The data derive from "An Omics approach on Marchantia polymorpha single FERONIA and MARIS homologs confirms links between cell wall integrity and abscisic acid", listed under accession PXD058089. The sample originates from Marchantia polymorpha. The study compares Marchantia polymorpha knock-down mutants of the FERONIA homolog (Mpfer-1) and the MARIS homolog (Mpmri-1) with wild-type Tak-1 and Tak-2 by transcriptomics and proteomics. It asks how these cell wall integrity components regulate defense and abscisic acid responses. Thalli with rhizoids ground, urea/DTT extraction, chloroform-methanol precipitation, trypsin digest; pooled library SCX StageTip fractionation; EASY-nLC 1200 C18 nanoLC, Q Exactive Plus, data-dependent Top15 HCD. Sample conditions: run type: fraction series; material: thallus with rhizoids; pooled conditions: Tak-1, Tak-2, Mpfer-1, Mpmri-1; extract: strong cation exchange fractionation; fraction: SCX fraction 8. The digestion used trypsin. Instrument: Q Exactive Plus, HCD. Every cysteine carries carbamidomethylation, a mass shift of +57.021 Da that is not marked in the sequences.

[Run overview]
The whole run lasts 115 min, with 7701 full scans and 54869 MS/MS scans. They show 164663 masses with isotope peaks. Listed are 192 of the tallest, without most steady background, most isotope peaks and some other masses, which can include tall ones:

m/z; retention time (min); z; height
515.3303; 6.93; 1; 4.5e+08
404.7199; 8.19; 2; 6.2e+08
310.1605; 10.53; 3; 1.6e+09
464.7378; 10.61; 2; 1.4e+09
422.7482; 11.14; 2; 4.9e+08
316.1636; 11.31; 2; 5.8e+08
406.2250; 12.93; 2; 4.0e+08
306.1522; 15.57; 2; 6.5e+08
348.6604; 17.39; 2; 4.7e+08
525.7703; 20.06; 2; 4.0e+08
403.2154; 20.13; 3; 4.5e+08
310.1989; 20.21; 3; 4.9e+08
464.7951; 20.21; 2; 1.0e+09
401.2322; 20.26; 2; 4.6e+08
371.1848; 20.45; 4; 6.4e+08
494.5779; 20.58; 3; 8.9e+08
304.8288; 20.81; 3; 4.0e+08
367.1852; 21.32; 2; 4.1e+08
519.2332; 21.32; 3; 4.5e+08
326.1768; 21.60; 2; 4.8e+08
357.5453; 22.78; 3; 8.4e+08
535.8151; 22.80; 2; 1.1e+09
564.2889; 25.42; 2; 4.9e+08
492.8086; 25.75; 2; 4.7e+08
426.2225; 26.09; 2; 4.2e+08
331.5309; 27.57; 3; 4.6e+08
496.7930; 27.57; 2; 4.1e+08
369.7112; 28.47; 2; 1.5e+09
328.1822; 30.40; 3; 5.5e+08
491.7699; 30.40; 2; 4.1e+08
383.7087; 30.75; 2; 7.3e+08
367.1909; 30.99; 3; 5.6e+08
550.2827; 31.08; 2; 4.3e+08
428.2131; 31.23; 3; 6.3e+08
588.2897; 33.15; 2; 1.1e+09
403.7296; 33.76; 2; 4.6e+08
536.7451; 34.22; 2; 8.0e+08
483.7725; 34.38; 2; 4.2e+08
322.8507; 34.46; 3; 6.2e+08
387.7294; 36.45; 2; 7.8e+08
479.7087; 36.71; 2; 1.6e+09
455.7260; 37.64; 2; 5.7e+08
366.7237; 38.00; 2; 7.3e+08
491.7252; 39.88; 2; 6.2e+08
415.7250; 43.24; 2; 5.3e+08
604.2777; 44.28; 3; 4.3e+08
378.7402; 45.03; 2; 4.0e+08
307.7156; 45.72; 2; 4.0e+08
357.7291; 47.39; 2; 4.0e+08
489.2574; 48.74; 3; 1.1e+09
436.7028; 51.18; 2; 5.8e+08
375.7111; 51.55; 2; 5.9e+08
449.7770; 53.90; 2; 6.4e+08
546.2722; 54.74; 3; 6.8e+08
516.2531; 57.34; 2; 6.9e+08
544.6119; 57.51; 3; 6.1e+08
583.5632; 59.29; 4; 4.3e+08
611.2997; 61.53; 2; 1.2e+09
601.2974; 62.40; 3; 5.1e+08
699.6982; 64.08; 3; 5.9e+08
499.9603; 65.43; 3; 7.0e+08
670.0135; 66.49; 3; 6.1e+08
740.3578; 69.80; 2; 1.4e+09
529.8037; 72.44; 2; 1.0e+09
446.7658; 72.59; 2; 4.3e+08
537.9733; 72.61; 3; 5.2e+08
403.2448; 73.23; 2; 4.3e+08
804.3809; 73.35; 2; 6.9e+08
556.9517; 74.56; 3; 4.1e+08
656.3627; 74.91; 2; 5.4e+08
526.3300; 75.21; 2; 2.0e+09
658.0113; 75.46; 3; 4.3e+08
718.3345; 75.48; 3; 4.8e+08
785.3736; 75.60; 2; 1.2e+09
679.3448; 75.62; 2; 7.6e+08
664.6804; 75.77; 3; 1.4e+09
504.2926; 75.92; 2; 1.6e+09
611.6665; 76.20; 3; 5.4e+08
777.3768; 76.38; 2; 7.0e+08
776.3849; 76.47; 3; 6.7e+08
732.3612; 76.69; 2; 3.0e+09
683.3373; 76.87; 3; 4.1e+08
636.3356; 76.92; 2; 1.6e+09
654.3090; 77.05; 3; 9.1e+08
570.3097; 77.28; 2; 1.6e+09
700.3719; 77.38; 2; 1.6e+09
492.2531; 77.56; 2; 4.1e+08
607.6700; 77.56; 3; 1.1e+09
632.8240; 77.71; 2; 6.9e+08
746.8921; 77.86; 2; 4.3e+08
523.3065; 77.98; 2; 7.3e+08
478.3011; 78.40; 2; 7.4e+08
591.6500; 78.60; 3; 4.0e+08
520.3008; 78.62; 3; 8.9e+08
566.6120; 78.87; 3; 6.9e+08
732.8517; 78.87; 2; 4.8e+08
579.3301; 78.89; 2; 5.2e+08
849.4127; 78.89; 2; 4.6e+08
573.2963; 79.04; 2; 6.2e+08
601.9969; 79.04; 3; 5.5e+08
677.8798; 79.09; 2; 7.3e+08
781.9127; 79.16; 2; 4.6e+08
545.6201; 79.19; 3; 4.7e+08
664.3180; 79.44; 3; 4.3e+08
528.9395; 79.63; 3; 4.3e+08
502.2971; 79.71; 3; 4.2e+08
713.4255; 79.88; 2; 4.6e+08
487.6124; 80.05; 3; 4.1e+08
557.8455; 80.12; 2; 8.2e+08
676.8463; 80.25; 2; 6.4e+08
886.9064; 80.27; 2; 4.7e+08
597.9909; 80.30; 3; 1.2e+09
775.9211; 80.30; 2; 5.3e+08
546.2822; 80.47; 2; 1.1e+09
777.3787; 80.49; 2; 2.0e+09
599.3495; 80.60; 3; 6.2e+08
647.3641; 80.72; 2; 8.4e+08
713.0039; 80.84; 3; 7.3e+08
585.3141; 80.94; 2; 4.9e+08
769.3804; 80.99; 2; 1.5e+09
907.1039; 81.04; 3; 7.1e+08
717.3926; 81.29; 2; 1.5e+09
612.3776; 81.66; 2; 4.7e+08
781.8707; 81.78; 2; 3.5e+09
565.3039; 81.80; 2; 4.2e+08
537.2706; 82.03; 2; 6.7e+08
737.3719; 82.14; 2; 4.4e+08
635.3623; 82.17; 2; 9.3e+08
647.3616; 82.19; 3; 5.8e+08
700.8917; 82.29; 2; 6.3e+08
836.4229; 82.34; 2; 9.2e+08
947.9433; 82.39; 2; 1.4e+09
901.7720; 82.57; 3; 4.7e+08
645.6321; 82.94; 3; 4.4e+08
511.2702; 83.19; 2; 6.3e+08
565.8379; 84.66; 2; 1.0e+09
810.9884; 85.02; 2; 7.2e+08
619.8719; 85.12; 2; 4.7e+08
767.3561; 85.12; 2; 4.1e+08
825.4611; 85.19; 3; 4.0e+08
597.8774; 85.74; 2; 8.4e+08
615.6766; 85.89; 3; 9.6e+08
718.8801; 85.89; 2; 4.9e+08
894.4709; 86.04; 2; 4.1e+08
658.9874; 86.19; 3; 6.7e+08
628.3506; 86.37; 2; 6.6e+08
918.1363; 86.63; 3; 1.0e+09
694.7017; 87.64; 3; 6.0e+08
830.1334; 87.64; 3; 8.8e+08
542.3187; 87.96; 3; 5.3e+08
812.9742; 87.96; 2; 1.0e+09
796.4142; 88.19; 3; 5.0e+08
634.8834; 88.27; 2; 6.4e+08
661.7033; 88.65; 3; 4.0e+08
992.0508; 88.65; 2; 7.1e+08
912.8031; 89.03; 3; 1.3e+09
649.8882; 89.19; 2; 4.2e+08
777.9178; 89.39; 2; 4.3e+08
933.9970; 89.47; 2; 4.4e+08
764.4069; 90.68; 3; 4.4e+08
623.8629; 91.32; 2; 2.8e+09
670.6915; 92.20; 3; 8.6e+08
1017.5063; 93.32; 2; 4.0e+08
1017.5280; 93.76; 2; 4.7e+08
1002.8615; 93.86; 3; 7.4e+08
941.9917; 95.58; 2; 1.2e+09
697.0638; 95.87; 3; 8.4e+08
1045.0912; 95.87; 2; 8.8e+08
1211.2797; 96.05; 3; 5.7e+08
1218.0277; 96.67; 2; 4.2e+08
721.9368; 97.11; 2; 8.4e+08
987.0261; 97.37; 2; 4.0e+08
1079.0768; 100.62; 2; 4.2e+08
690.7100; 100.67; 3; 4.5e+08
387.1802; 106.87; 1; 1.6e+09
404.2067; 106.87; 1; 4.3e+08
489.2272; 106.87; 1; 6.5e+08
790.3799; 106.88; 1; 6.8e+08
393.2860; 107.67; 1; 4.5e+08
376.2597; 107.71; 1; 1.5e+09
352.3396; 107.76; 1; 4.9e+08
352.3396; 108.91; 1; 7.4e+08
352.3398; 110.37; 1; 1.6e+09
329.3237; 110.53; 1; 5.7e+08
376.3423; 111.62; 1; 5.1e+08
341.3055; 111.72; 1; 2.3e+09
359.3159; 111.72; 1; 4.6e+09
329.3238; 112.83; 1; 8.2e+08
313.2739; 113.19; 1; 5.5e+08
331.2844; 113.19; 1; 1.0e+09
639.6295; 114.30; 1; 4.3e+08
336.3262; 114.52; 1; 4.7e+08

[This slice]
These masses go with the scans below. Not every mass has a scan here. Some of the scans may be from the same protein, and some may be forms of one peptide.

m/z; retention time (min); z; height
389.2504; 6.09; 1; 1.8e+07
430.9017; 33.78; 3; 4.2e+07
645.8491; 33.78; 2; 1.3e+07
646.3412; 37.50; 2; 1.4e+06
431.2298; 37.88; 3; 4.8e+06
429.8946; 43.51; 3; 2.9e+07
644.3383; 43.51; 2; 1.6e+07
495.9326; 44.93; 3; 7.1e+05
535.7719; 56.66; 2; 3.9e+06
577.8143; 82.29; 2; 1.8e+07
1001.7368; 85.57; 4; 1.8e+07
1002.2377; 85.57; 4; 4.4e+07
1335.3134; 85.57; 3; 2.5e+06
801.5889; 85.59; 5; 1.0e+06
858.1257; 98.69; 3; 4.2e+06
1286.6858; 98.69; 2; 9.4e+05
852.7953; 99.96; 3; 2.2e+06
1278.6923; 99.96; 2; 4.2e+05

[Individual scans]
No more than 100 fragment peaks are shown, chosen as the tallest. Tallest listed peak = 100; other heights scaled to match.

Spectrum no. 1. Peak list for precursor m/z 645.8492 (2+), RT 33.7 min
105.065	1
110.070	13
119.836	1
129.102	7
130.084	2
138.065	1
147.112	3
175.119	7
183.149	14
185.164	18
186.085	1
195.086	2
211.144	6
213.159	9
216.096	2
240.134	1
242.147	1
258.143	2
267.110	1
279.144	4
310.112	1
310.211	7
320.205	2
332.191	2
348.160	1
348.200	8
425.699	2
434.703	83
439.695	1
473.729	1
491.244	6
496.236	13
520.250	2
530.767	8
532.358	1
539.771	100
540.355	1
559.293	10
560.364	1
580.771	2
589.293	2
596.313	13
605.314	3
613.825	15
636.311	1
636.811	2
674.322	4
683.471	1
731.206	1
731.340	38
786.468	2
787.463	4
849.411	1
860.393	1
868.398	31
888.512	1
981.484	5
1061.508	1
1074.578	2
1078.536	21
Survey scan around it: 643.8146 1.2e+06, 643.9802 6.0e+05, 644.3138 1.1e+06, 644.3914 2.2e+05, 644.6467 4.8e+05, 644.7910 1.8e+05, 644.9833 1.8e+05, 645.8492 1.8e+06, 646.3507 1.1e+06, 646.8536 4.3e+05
Proposed sequence: VLPIHGDGNNVR - confident, 99%
Fragment ions: 110.070 immonium H, 175.119 y(1), 183.149 int(LP-CO), 185.164 a(2), 195.086 int(HG), 211.144 int(LP), 213.159 b(2), 310.112 int(HGD), 310.211 b(3), 348.200 int(PIH), 425.699 y(8)-H2O++, 434.703 y(8)++, 491.244 y(9)++, 520.250 int(PIHGD), 530.767 y(10)-H2O++, 539.771 y(10)++, 559.293 y(5), 596.313 y(11)++, 674.322 y(6), 731.340 y(7), 868.398 y(8), 981.484 y(9), 1061.508 y(10)-NH3, 1078.536 y(10)

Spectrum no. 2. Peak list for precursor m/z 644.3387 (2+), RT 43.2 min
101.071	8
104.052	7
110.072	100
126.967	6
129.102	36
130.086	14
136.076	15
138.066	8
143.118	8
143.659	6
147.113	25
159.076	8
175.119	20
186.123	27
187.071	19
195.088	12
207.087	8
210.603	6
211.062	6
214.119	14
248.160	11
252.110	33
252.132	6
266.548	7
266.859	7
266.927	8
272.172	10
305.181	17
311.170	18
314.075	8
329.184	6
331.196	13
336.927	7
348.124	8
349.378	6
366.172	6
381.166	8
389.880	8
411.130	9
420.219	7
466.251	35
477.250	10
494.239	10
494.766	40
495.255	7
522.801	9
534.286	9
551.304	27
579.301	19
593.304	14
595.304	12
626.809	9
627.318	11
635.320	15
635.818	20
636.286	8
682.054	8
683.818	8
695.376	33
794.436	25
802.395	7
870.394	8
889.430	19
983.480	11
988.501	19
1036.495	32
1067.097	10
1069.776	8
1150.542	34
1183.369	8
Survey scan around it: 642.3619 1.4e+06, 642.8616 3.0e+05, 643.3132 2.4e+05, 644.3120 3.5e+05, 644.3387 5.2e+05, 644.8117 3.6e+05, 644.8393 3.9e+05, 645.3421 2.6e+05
Proposed sequence: GEIGHVYNIGTK - confident, 99%
Fragment ions: 110.072 immonium H, 129.102 y(1)-H2O, 130.086 y(1)-NH3, 136.076 immonium Y, 147.113 y(1), 159.076 a(2), 187.071 b(2), 195.088 int(GH), 248.160 y(2), 305.181 y(3), 466.251 y(8)++, 494.239 b(5), 494.766 y(9)++, 551.304 y(10)++, 593.304 b(6), 635.320 p-H2O++, 635.818 p-NH3++, 695.376 y(6), 794.436 y(7), 870.394 b(8), 983.480 b(9), 988.501 y(9)

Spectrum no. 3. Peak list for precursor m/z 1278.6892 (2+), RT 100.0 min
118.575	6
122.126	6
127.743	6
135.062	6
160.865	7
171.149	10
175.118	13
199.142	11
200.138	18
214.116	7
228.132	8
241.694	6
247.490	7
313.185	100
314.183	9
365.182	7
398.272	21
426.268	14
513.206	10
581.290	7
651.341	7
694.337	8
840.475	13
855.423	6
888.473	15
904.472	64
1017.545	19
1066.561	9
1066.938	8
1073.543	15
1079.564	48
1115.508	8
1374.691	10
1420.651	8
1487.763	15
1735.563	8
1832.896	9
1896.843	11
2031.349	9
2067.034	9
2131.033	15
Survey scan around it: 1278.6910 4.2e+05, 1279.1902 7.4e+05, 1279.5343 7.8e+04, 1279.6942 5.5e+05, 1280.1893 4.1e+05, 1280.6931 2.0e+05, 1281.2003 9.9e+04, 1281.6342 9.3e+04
Proposed sequence: VVNIPNSMTILDELLPISIEM[Oxidation]AK - fairly confident, 90%
Fragment ions: 171.149 a(2), 199.142 b(2), 200.138 y(2)-H2O, 214.116 int(VN), 228.132 int(NI), 313.185 b(3), 365.182 y(3), 398.272 a(4), 426.268 b(4), 694.337 y(6), 840.475 y(8)-CH4SO, 855.423 b(8), 904.472 y(8), 1017.545 y(9)

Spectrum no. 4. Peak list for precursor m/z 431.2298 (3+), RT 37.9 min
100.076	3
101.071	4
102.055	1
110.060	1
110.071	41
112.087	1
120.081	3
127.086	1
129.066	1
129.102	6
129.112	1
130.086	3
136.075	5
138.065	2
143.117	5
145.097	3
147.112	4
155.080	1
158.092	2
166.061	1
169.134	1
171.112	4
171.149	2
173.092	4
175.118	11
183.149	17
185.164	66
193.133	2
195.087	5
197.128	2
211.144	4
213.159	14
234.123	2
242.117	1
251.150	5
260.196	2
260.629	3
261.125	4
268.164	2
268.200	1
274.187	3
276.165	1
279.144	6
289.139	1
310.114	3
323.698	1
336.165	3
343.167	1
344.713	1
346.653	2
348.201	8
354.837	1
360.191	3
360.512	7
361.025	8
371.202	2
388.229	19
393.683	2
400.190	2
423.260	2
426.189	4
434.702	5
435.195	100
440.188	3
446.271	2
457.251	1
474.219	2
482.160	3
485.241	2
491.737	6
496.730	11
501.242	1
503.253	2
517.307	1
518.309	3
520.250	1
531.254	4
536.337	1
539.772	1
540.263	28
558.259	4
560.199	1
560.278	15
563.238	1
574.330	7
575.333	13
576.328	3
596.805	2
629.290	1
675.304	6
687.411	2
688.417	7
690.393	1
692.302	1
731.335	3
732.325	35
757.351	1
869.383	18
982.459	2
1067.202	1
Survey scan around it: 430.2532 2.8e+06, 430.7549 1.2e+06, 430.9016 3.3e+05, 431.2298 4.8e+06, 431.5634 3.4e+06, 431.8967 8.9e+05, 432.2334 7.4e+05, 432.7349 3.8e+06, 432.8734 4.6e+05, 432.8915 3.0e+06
Compared with scan 1, the neutral mass is about 0.98 Da heavier. Shared peaks include scan 1's b(2) and y(1). Moved by the same mass, divided by the ion's charge: scan 1's y(5) to 560.278, y(6) to 675.304, y(7) to 732.325, y(8) to 869.383, y(8)++ to 435.195.
Proposed sequence: VLPIHGDGN[Deamidated]NVR - confident, 99%
Fragment ions: 110.071 immonium H, 112.087 immonium R-NH3, 129.112 immonium R, 158.092 y(1)-NH3, 175.118 y(1), 183.149 int(LP-CO), 185.164 a(2), 195.087 int(HG), 211.144 int(LP), 213.159 b(2), 251.150 int(IH), 274.187 y(2), 310.114 int(HGD), 348.201 int(PIH), 360.512 y(10)+++, 371.202 y(3)-NH3, 388.229 y(3), 426.189 y(8)-H2O++, 435.195 y(8)++, 485.241 y(4)-H2O, 491.737 y(9)++, 503.253 y(4), 520.250 int(PIHGD), 531.254 y(10)-H2O++, 540.263 y(10)++, 560.278 y(5), 596.805 y(11)++, 675.304 y(6), 732.325 y(7), 869.383 y(8), 982.459 y(9)

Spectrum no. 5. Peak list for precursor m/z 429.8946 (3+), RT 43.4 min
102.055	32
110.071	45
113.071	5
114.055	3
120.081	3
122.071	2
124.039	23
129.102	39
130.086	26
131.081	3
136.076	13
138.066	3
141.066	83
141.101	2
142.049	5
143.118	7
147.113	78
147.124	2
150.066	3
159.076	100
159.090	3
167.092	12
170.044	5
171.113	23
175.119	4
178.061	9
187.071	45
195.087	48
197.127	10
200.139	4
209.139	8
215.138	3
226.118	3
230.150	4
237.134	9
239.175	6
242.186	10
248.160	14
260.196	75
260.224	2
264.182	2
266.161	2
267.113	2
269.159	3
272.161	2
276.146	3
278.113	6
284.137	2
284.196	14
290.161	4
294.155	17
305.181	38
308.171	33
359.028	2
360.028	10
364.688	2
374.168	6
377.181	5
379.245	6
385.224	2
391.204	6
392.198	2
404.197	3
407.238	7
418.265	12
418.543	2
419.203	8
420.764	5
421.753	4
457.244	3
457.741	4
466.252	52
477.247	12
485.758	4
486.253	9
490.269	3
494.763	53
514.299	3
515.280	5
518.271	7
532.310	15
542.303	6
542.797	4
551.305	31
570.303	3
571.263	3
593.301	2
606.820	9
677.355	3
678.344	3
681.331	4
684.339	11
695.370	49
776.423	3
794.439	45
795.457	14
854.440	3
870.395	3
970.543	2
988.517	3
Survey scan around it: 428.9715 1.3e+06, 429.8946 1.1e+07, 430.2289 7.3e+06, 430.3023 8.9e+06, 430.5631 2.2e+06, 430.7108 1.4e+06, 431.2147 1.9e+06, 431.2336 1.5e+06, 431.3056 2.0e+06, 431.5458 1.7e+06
The same neutral mass as scan 2, at another charge and at about the same time. The peaks in common include that scan's y(2), y(3), y(6), y(7), y(8)++, y(9), y(9)++ and y(10)++.
Proposed sequence: GEIGHVYNIGTK - confident, 99%
Fragment ions: 102.055 immonium E, 110.071 immonium H, 129.102 y(1)-H2O, 130.086 y(1)-NH3, 136.076 immonium Y, 143.118 int(IG-CO), 147.113 y(1), 159.076 a(2), 167.092 int(GH-CO), 171.113 int(IG), 187.071 b(2), 195.087 int(GH), 209.139 int(HV-CO), 230.150 y(2)-H2O, 237.134 int(HV), 248.160 y(2), 272.161 a(3), 278.113 int(YN), 294.155 int(GHV), 305.181 y(3), 308.171 int(IGH), 377.181 int(VYN), 407.238 int(IGHV), 418.265 y(4), 457.244 y(8)-H2O++, 457.741 y(8)-NH3++, 466.252 y(8)++, 485.758 y(9)-H2O++, 486.253 y(9)-NH3++, 494.763 y(9)++, 514.299 y(5)-H2O, 515.280 y(5)-NH3, 532.310 y(5), 542.303 y(10)-H2O++, 542.797 y(10)-NH3++, 551.305 y(10)++, 593.301 b(6), 606.820 y(11)-H2O++, 677.355 y(6)-H2O, 678.344 y(6)-NH3, 695.370 y(6), 776.423 y(7)-H2O, 794.439 y(7), 988.517 y(9)

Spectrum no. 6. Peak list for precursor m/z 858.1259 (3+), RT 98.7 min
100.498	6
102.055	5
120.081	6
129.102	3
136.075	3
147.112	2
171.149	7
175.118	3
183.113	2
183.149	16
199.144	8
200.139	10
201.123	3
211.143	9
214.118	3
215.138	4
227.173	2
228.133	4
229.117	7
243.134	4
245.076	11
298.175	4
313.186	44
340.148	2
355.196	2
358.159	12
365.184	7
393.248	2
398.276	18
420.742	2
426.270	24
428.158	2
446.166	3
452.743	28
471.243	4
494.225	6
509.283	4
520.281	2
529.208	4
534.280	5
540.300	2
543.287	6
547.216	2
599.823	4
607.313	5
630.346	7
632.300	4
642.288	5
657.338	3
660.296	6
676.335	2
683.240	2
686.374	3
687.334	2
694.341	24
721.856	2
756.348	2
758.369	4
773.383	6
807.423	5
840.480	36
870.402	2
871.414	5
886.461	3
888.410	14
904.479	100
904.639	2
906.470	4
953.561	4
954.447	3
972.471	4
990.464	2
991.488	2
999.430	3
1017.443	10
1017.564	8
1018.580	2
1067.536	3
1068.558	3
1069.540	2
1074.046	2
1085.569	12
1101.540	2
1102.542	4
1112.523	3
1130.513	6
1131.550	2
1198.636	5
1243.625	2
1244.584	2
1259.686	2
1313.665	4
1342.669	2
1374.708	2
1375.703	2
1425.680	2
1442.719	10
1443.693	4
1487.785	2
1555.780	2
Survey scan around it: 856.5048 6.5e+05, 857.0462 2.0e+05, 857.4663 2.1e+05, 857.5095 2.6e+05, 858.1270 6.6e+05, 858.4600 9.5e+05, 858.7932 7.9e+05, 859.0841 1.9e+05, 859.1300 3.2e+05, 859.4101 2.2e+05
Against scan 3, this peptide measures about 15.99 Da heavier. Recurring here: that scan's b(2), b(3), b(4), y(3), y(6), y(8) and y(9).
Proposed sequence: VVNIPNSM[Oxidation]TILDELLPISIEM[Oxidation]AK - confident, 99%
Fragment ions: 102.055 immonium E, 129.102 y(1)-H2O, 147.112 y(1), 171.149 a(2), 183.149 int(IP-CO), 199.144 b(2), 200.139 y(2)-H2O, 201.123 y(2)-NH3, 211.143 int(IP), 214.118 int(VN), 215.138 int(TI), 227.173 int(IL), 228.133 int(NI), 229.117 int(LD), 243.134 int(EL), 245.076 int(DE), 298.175 int(PIS), 313.186 b(3), 340.148 int(LDE-H2O), 358.159 int(LDE), 365.184 y(3), 398.276 a(4), 420.742 y(8)-CH4SO++, 426.270 b(4), 446.166 int(PNSM[Oxidation]), 452.743 y(8)++, 471.243 int(ILDE), 494.225 y(4), 509.283 y(9)++, 540.300 int(PISIE), 547.216 int(PNSM[Oxidation]T), 607.313 y(5), 630.346 y(11)++, 660.296 int(PNSM[Oxidation]TI), 676.335 y(6)-H2O, 687.334 int(PISIEM[Oxidation]), 694.341 y(6), 807.423 y(7), 840.480 y(8)-CH4SO, 886.461 y(8)-H2O, 904.479 y(8), 953.561 y(9)-CH4SO, 972.471 b(9), 1017.564 y(9), 1074.046 y(19)++, 1085.569 b(10), 1198.636 b(11), 1259.686 y(11), 1313.665 b(12), 1374.708 y(12), 1375.703 y(12) iso1, 1425.680 b(13)-NH3, 1442.719 b(13), 1487.785 y(13), 1555.780 b(14)

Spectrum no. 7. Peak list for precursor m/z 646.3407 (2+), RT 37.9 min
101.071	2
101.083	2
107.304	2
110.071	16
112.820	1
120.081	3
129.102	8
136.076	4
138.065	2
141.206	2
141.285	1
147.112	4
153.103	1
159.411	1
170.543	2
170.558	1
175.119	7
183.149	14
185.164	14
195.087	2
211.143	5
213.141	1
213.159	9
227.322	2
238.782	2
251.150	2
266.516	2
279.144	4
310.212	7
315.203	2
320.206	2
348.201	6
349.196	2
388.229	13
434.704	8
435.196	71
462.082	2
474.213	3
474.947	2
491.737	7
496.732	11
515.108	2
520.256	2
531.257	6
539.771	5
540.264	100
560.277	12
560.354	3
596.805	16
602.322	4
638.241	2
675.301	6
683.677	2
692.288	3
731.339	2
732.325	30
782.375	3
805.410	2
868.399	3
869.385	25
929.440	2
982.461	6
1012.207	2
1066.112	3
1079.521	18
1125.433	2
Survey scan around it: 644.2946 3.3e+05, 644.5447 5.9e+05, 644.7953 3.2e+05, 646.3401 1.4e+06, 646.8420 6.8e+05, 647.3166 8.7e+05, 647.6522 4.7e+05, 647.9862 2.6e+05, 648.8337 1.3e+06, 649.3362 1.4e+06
The same neutral mass as scan 4, in a different charge state and at about the same time. Shared peaks include scan 4's y(6), y(7), y(8), y(8)++, y(9), y(9)++, y(10)++ and y(11)++.
Proposed sequence: VLPIHGDGN[Deamidated]NVR - confident, 98%
Fragment ions: 110.071 immonium H, 175.119 y(1), 183.149 int(LP-CO), 185.164 a(2), 195.087 int(HG), 211.143 int(LP), 213.159 b(2), 251.150 int(IH), 310.212 b(3), 348.201 int(PIH), 388.229 y(3), 435.196 y(8)++, 491.737 y(9)++, 531.257 y(10)-H2O++, 540.264 y(10)++, 560.277 y(5), 560.354 b(5), 596.805 y(11)++, 675.301 y(6), 732.325 y(7), 869.385 y(8), 982.461 y(9), 1079.521 y(10)

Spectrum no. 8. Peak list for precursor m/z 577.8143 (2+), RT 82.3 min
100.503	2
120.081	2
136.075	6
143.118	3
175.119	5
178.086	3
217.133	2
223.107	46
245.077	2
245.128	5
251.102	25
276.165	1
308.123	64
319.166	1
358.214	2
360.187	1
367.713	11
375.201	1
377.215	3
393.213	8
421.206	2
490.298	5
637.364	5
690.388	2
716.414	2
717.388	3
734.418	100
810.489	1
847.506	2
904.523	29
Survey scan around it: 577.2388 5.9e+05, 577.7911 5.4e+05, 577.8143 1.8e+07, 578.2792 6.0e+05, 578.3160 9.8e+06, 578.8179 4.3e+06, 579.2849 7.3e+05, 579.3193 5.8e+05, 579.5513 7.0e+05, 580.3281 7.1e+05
Proposed sequence: SYGLPFITTR - confident, 99%
Fragment ions: 120.081 immonium F, 136.075 immonium Y, 175.119 y(1), 217.133 int(PF-CO), 223.107 a(2), 245.128 int(PF), 251.102 b(2), 276.165 y(2), 308.123 b(3), 358.214 int(LPF), 360.187 y(3)-NH3, 367.713 y(6)++, 377.215 y(3), 393.213 a(4), 421.206 b(4), 490.298 y(4), 637.364 y(5), 716.414 y(6)-H2O, 717.388 y(6)-NH3, 734.418 y(6), 847.506 y(7), 904.523 y(8)

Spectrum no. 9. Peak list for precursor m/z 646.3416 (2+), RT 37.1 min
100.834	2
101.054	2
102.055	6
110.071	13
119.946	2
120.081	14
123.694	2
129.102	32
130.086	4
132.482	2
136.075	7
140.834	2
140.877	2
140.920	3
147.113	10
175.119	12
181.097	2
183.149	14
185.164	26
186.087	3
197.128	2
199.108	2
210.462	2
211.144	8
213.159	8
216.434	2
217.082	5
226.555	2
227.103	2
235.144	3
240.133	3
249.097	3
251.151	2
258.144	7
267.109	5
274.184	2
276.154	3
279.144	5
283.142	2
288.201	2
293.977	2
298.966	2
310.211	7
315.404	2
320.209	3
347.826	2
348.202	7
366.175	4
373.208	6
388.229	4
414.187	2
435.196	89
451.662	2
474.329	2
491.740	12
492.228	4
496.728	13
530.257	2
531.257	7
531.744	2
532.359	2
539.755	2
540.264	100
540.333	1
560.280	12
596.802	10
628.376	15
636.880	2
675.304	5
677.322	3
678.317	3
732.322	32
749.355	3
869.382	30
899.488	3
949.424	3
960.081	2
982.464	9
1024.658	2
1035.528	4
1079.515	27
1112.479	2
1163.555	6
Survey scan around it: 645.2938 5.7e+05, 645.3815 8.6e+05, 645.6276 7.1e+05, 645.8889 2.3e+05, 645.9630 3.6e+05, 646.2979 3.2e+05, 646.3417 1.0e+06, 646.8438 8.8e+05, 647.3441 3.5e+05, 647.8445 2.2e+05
Same neutral mass as scan 4, in a different charge state. Shared peaks include that scan's y(6), y(7), y(8), y(8)++, y(9), y(9)++, y(10)++ and y(11)++.
Proposed sequence: VLPIHGDGN[Deamidated]NVR - fairly confident, 95%
Fragment ions: 110.071 immonium H, 175.119 y(1), 183.149 int(LP-CO), 185.164 a(2), 211.144 int(LP), 213.159 b(2), 251.151 int(IH), 274.184 y(2), 310.211 b(3), 348.202 int(PIH), 388.229 y(3), 435.196 y(8)++, 491.740 y(9)++, 531.257 y(10)-H2O++, 531.744 y(10)-NH3++, 540.264 y(10)++, 560.280 y(5), 596.802 y(11)++, 675.304 y(6), 732.322 y(7), 869.382 y(8), 982.464 y(9), 1079.515 y(10)

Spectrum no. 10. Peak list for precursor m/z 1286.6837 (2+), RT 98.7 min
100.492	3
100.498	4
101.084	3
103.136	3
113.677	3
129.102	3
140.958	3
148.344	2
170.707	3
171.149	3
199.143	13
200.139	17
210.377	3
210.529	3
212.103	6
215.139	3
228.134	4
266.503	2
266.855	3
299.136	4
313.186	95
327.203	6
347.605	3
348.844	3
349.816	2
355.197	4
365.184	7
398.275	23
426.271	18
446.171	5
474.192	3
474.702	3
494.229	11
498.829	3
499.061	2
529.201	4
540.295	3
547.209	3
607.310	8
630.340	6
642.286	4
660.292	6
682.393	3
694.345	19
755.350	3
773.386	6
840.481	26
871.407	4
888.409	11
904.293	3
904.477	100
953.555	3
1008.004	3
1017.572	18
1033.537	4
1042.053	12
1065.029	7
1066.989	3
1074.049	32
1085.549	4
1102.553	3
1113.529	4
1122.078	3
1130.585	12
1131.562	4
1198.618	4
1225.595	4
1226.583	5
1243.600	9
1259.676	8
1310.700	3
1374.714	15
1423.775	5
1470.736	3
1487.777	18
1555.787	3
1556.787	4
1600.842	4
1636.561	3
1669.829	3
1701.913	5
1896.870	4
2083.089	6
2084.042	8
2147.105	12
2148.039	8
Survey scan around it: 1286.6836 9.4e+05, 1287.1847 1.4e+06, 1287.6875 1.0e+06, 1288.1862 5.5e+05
The same neutral mass as scan 6, at another charge and at about the same time. Shared peaks include scan 6's y(6), y(8), y(9), y(11), y(11)++, y(12), y(13) and y(19)++.
Proposed sequence: VVNIPNSM[Oxidation]TILDELLPISIEM[Oxidation]AK - confident, 99%
Fragment ions: 129.102 y(1)-H2O, 171.149 a(2), 199.143 b(2), 200.139 y(2)-H2O, 212.103 int(PN), 215.139 int(TI), 228.134 int(NI), 299.136 int(PNS), 313.186 b(3), 327.203 int(VNI), 365.184 y(3), 398.275 a(4), 426.271 b(4), 446.171 int(PNSM[Oxidation]), 494.229 y(4), 607.310 y(5), 630.340 y(11)++, 694.345 y(6), 840.481 y(8)-CH4SO, 904.477 y(8), 1017.572 y(9), 1042.053 y(19)-CH4SO++, 1065.029 y(19)-H2O++, 1074.049 y(19)++, 1085.549 b(10), 1122.078 y(20)-NH3++, 1130.585 y(20)++, 1259.676 y(11), 1374.714 y(12), 1487.777 y(13), 1555.787 b(14), 1556.787 b(14) iso1, 1701.913 y(15), 2083.089 y(19)-CH4SO, 2147.105 y(19)

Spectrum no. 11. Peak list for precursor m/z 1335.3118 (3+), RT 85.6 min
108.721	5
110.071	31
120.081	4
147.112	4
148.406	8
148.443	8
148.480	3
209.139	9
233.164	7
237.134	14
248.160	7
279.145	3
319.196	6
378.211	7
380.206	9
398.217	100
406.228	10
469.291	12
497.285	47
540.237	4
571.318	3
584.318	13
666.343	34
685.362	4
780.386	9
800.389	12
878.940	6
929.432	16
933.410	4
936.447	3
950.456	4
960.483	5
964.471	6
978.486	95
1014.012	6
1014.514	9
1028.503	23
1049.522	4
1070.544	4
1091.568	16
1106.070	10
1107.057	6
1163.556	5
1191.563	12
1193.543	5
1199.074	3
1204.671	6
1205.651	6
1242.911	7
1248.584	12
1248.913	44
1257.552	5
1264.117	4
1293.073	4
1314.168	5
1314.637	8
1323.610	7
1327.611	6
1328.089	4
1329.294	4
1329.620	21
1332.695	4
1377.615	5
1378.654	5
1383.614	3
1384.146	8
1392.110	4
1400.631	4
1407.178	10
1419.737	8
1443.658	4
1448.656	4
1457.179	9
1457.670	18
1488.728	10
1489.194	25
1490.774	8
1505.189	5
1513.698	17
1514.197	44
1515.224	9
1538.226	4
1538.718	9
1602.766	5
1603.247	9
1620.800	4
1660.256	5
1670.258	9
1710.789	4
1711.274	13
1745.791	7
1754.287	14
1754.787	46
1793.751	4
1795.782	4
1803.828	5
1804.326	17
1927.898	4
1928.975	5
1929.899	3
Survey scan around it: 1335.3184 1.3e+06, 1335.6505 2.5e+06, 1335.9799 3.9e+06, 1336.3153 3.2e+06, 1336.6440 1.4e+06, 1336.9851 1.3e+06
Proposed sequence: FIHVSTDEVYGETEADAIVGNHEASQLLPTNPYSATK - confident, 99%
Fragment ions: 110.071 immonium H, 120.081 immonium F, 147.112 y(1), 209.139 int(HV-CO), 233.164 a(2), 237.134 int(HV), 248.160 y(2), 319.196 y(3), 380.206 b(3)-H2O, 398.217 b(3), 406.228 y(4), 469.291 a(4), 497.285 b(4), 584.318 b(5), 666.343 y(6), 685.362 b(6), 780.386 y(7), 800.389 b(7), 878.940 y(16)++, 929.432 b(8), 960.483 y(9)-H2O, 964.471 y(18)++, 978.486 y(9), 1014.012 y(19)++, 1014.514 y(19)++ iso1, 1028.503 b(9), 1070.544 y(20)++, 1091.568 y(10), 1106.070 y(21)++, 1191.563 b(10), 1204.671 y(11), 1248.584 b(11), 1257.552 b(23)++, 1293.073 b(24)++, 1327.611 b(25)-H2O++, 1328.089 b(25)-NH3++, 1329.294 p-H2O+++, 1329.620 p-NH3+++, 1332.695 y(12), 1377.615 b(12), 1378.654 y(26)++, 1392.110 b(26)-NH3++, 1400.631 b(26)++, 1407.178 y(27)++, 1419.737 y(13), 1448.656 b(27)-NH3++, 1457.179 b(27)++, 1457.670 b(27)++ iso1, 1488.728 y(28)++, 1490.774 y(14), 1505.189 b(28)-NH3++, 1513.698 b(28)++, 1514.197 b(28)++ iso1, 1538.226 y(29)++, 1538.718 y(29)++ iso1, 1602.766 y(30)++, 1660.256 y(31)++, 1710.789 y(32)++, 1745.791 y(33)-NH3++, 1793.751 b(16), 1803.828 y(34)++, 1804.326 y(34)++ iso1

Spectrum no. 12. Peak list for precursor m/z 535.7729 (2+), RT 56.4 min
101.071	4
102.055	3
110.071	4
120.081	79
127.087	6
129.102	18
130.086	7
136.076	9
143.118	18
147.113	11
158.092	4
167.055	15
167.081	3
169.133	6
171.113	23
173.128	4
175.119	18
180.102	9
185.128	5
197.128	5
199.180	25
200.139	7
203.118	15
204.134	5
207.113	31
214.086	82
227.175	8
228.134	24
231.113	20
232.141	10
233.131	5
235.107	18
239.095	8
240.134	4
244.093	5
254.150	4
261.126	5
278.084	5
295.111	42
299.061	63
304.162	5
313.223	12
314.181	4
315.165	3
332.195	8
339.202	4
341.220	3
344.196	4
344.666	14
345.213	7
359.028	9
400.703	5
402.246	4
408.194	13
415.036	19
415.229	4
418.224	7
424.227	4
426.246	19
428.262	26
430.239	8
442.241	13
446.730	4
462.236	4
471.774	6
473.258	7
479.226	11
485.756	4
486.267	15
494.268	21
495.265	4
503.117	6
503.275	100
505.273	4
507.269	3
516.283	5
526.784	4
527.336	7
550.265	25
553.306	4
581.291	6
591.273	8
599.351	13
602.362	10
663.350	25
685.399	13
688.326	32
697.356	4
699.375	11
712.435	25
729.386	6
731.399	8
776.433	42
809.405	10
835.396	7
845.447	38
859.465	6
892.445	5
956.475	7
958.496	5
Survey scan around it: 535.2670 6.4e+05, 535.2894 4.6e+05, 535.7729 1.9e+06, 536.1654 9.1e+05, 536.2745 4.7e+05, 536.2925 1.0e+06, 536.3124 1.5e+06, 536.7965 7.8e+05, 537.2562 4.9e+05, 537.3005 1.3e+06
Proposed sequence: FM[Oxidation]LLAM[Oxidation]QGK - confident, 99%
Fragment ions: 101.071 immonium Q, 120.081 immonium F, 129.102 y(1)-H2O, 130.086 y(1)-NH3, 147.113 y(1), 204.134 y(2), 231.113 b(2)-CH4SO, 295.111 b(2), 314.181 y(3)-H2O, 315.165 y(3)-NH3, 332.195 y(3), 344.196 b(3)-CH4SO, 408.194 b(3), 415.229 y(4)-CH4SO, 430.239 y(8)-CH4SO++, 462.236 y(8)++, 479.226 y(4), 486.267 y(5)-CH4SO, 550.265 y(5), 599.351 y(6)-CH4SO, 663.350 y(6), 712.435 y(7)-CH4SO, 776.433 y(7), 859.465 y(8)-CH4SO

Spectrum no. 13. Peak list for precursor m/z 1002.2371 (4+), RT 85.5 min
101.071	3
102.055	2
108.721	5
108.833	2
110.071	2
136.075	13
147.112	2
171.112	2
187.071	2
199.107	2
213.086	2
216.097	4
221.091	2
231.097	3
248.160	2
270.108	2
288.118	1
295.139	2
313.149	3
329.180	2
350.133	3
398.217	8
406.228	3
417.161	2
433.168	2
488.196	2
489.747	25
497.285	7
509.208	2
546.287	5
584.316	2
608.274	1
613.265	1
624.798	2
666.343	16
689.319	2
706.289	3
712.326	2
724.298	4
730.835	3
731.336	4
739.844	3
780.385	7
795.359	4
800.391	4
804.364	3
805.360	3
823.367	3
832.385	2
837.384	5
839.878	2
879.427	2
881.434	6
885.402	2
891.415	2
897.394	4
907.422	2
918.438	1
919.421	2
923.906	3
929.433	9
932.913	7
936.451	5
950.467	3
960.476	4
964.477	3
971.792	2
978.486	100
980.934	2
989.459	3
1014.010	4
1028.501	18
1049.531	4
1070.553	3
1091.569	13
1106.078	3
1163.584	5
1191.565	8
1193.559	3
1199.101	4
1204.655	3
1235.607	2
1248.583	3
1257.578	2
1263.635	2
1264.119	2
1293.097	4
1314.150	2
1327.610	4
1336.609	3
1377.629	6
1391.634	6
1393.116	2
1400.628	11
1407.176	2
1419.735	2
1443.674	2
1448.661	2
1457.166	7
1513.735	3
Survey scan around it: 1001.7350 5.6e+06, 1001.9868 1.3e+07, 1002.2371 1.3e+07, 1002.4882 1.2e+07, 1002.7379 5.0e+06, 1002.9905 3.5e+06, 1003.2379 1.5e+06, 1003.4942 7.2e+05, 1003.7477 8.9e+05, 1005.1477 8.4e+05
Proposed sequence: FIHVSTDEVYGETEADAIVGNHEASQLLPTNPYSATK as its M+2 isotope - confident, 99%
Fragment ions: 101.071 immonium Q, 102.055 immonium E, 110.071 immonium H, 136.075 immonium Y, 147.112 y(1), 171.112 int(PT-CO), 187.071 int(GE), 199.107 int(PT), 213.086 int(ET-H2O), 216.097 int(SQ), 221.091 int(YG), 231.097 int(ET), 248.160 y(2), 270.108 int(GET-H2O), 288.118 int(GET), 295.139 int(PTN-H2O), 313.149 int(PTN), 329.180 int(SQL), 350.133 int(YGE), 398.217 b(3), 406.228 y(4), 417.161 int(GETE), 489.747 y(9)++, 497.285 b(4), 546.287 y(10)++, 584.316 b(5), 624.798 b(11)++, 666.343 y(6), 689.319 b(12)++, 730.835 b(13)-H2O++, 731.336 b(13)-H2O++ iso1, 739.844 b(13)++, 780.385 y(7), 795.359 b(14)-H2O++, 800.391 b(7), 804.364 b(14)++, 839.878 b(15)++, 881.434 y(8), 897.394 b(16)++, 923.906 b(17)-H2O++, 929.433 b(8), 932.913 b(17)++, 960.476 y(9)-H2O, 964.477 y(18)++, 971.792 b(27)+++, 978.486 y(9), 989.459 b(18)++, 1014.010 y(19)++, 1028.501 b(9), 1070.553 y(20)++, 1091.569 y(10), 1106.078 y(21)++, 1163.584 y(22)++, 1191.565 b(10), 1199.101 y(23)++, 1204.655 y(11), 1248.583 b(11), 1257.578 b(23)++, 1263.635 y(24)++, 1293.097 b(24)++, 1314.150 y(25)++, 1327.610 b(25)-H2O++, 1336.609 b(25)++, 1377.629 b(12), 1391.634 b(26)-H2O++, 1400.628 b(26)++, 1407.176 y(27)++, 1419.735 y(13), 1448.661 b(27)-NH3++, 1457.166 b(27)++

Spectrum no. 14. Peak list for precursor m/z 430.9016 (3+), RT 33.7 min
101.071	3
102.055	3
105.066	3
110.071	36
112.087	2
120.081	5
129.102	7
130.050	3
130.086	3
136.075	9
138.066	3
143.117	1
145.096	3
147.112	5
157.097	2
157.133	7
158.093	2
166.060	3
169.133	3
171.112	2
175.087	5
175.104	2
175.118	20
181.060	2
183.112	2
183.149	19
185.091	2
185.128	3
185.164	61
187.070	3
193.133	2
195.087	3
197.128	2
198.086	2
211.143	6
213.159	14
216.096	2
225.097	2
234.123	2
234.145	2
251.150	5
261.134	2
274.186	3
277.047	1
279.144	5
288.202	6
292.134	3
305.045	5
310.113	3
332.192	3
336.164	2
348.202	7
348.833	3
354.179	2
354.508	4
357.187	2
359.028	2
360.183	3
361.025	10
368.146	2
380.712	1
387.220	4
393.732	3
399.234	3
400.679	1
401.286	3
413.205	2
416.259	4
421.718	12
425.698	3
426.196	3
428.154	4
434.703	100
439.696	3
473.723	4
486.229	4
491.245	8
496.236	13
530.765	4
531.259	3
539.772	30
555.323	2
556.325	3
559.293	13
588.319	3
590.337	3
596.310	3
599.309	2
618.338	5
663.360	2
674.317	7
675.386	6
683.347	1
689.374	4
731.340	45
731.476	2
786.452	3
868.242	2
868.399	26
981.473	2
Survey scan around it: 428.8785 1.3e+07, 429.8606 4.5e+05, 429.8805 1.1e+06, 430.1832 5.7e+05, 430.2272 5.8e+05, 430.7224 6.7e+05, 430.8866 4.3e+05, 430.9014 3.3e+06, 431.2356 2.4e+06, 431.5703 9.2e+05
The same neutral mass as scan 1, at another charge and at about the same time. Recurring here: that scan's y(5), y(6), y(7), y(8), y(8)++, y(9)++, y(10)++ and y(11)++.
Proposed sequence: VLPIHGDGNNVR - confident, 99%
Fragment ions: 110.071 immonium H, 112.087 immonium R-NH3, 158.093 y(1)-NH3, 175.118 y(1), 183.149 int(LP-CO), 185.164 a(2), 195.087 int(HG), 211.143 int(LP), 213.159 b(2), 251.150 int(IH), 274.186 y(2), 310.113 int(HGD), 348.202 int(PIH), 360.183 y(10)+++, 425.698 y(8)-H2O++, 426.196 y(8)-H2O++ iso1, 434.703 y(8)++, 491.245 y(9)++, 530.765 y(10)-H2O++, 531.259 y(10)-NH3++, 539.772 y(10)++, 559.293 y(5), 596.310 y(11)++, 674.317 y(6), 731.340 y(7), 868.399 y(8)

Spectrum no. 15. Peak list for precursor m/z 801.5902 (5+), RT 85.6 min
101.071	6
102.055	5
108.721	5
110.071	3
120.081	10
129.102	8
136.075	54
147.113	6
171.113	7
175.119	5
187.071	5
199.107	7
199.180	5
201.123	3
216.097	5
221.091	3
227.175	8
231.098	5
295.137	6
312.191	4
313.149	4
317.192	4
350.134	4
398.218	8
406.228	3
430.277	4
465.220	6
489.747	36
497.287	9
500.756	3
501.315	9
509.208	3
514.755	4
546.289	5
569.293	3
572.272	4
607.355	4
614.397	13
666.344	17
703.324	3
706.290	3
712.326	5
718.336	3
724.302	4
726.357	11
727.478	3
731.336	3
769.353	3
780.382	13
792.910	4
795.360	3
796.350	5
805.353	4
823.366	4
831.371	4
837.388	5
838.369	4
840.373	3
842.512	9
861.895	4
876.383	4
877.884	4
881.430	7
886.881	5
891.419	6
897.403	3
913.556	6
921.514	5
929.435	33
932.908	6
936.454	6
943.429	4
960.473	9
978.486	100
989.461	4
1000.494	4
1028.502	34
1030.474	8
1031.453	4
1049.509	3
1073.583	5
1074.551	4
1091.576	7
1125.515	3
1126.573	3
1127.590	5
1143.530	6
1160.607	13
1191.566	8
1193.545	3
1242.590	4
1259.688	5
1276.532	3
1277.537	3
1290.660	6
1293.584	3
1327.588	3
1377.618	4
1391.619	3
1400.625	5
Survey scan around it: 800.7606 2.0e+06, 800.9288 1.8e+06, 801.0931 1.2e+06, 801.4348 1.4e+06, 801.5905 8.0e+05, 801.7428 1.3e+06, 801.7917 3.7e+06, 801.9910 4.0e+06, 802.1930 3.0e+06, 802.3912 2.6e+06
The same neutral mass as scan 11, in a different charge state and at about the same time. Shared peaks include that scan's b(12), b(26)++, y(1), y(4), y(6), y(7), y(9) and y(10).
Proposed sequence: FIHVSTDEVYGETEADAIVGNHEASQLLPTNPYSATK - confident, 99%
Fragment ions: 101.071 immonium Q, 102.055 immonium E, 110.071 immonium H, 120.081 immonium F, 129.102 y(1)-H2O, 136.075 immonium Y, 147.113 y(1), 171.113 int(PT-CO), 187.071 int(GE), 199.107 int(PT), 199.180 int(LL-CO), 216.097 int(SQ), 221.091 int(YG), 227.175 int(LL), 231.098 int(ET), 295.137 int(PTN-H2O), 312.191 int(LPT), 313.149 int(PTN), 350.134 int(YGE), 398.218 b(3), 406.228 y(4), 465.220 b(8)++, 489.747 y(9)++, 497.287 b(4), 514.755 b(9)++, 546.289 y(10)++, 569.293 y(5), 666.344 y(6), 780.382 y(7), 795.360 b(14)-H2O++, 881.430 y(8), 897.403 b(16)++, 929.435 b(8), 932.908 b(17)++, 960.473 y(9)-H2O, 978.486 y(9), 989.461 b(18)++, 1028.502 b(9), 1074.551 y(10)-NH3, 1091.576 y(10), 1191.566 b(10), 1377.618 b(12), 1391.619 b(26)-H2O++, 1400.625 b(26)++

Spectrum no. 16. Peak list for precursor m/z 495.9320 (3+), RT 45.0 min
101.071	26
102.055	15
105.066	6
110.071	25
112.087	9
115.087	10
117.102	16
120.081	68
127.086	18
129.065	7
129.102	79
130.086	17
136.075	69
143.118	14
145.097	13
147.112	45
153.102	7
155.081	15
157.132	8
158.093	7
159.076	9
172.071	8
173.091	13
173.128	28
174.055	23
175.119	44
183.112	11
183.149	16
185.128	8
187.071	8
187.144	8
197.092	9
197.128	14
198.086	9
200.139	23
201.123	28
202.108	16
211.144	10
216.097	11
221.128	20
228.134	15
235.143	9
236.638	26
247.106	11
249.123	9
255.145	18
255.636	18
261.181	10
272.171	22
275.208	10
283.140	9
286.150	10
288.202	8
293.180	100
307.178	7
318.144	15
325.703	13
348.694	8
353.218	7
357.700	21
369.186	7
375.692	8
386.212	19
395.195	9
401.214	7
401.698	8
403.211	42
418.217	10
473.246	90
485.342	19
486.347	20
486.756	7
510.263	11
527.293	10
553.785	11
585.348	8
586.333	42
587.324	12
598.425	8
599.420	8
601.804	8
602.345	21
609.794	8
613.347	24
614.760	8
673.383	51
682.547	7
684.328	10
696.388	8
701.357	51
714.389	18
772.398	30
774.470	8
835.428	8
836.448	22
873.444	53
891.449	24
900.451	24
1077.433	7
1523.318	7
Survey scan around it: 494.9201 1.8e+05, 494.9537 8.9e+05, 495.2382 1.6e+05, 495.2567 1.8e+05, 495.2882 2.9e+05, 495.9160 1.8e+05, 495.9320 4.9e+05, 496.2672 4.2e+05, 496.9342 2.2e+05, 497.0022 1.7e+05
Proposed sequence: VRM[Oxidation]PITADLSNPR - confident, 99%
Fragment ions: 112.087 immonium R-NH3, 120.081 b(2)-NH3++, 158.093 y(1)-NH3, 175.119 y(1), 202.108 b(3)++, 255.145 y(2)-NH3, 272.171 y(2), 307.178 b(5)++, 348.694 b(6)-H2O++, 357.700 b(6)++, 369.186 y(3)-NH3, 386.212 y(3), 403.211 b(3), 473.246 y(4), 585.348 a(5), 586.333 y(5), 613.347 b(5), 684.328 y(6)-NH3, 696.388 b(6)-H2O, 701.357 y(6), 714.389 b(6), 772.398 y(7), 873.444 y(8), 900.451 b(8)

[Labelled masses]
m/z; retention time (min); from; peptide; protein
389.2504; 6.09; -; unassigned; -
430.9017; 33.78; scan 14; VLPIHGDGNNVR; UDP-glucose 4,6-dehydratase (A0A176W4M3)
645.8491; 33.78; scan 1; VLPIHGDGNNVR; UDP-glucose 4,6-dehydratase (A0A176W4M3)
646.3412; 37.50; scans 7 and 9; VLPIHGDGN[Deamidated]NVR; UDP-glucose 4,6-dehydratase (A0A176W4M3)
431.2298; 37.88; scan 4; VLPIHGDGN[Deamidated]NVR; UDP-glucose 4,6-dehydratase (A0A176W4M3)
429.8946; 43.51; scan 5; GEIGHVYNIGTK; UDP-glucose 4,6-dehydratase (A0A176W4M3)
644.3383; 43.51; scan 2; GEIGHVYNIGTK; UDP-glucose 4,6-dehydratase (A0A176W4M3)
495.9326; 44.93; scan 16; VRM[Oxidation]PITADLSNPR; a variant or close relative of UDP-glucose 4,6-dehydratase (A0A176W4M3)
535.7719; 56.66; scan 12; FM[Oxidation]LLAM[Oxidation]QGK; UDP-glucose 4,6-dehydratase (A0A176W4M3)
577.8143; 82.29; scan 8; SYGLPFITTR; UDP-glucose 4,6-dehydratase (A0A176W4M3)
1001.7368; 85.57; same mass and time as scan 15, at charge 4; FIHVSTDEVYGETEADAIVGNHEASQLLPTNPYSATK; UDP-glucose 4,6-dehydratase (A0A176W4M3)
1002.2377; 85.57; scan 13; FIHVSTDEVYGETEADAIVGNHEASQLLPTNPYSATK as its M+2 isotope; UDP-glucose 4,6-dehydratase (A0A176W4M3)
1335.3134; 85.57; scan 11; FIHVSTDEVYGETEADAIVGNHEASQLLPTNPYSATK; UDP-glucose 4,6-dehydratase (A0A176W4M3)
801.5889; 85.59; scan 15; FIHVSTDEVYGETEADAIVGNHEASQLLPTNPYSATK; UDP-glucose 4,6-dehydratase (A0A176W4M3)
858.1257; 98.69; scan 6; VVNIPNSM[Oxidation]TILDELLPISIEM[Oxidation]AK; a variant or close relative of UDP-glucose 4,6-dehydratase (A0A176W4M3)
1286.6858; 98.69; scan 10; VVNIPNSM[Oxidation]TILDELLPISIEM[Oxidation]AK; a variant or close relative of UDP-glucose 4,6-dehydratase (A0A176W4M3)
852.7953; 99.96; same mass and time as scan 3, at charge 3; VVNIPNSMTILDELLPISIEM[Oxidation]AK; a variant or close relative of UDP-glucose 4,6-dehydratase (A0A176W4M3)
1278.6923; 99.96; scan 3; VVNIPNSMTILDELLPISIEM[Oxidation]AK; a variant or close relative of UDP-glucose 4,6-dehydratase (A0A176W4M3)

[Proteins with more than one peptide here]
- Scans 1, 2, 3, 4, 5, 6, 7, 8, 9, 10, 11, 12, 13, 14, 15 and 16: 7 peptides of UDP-glucose 4,6-dehydratase (AXG93_4666s1170, A0A176W4M3) or of its close relatives.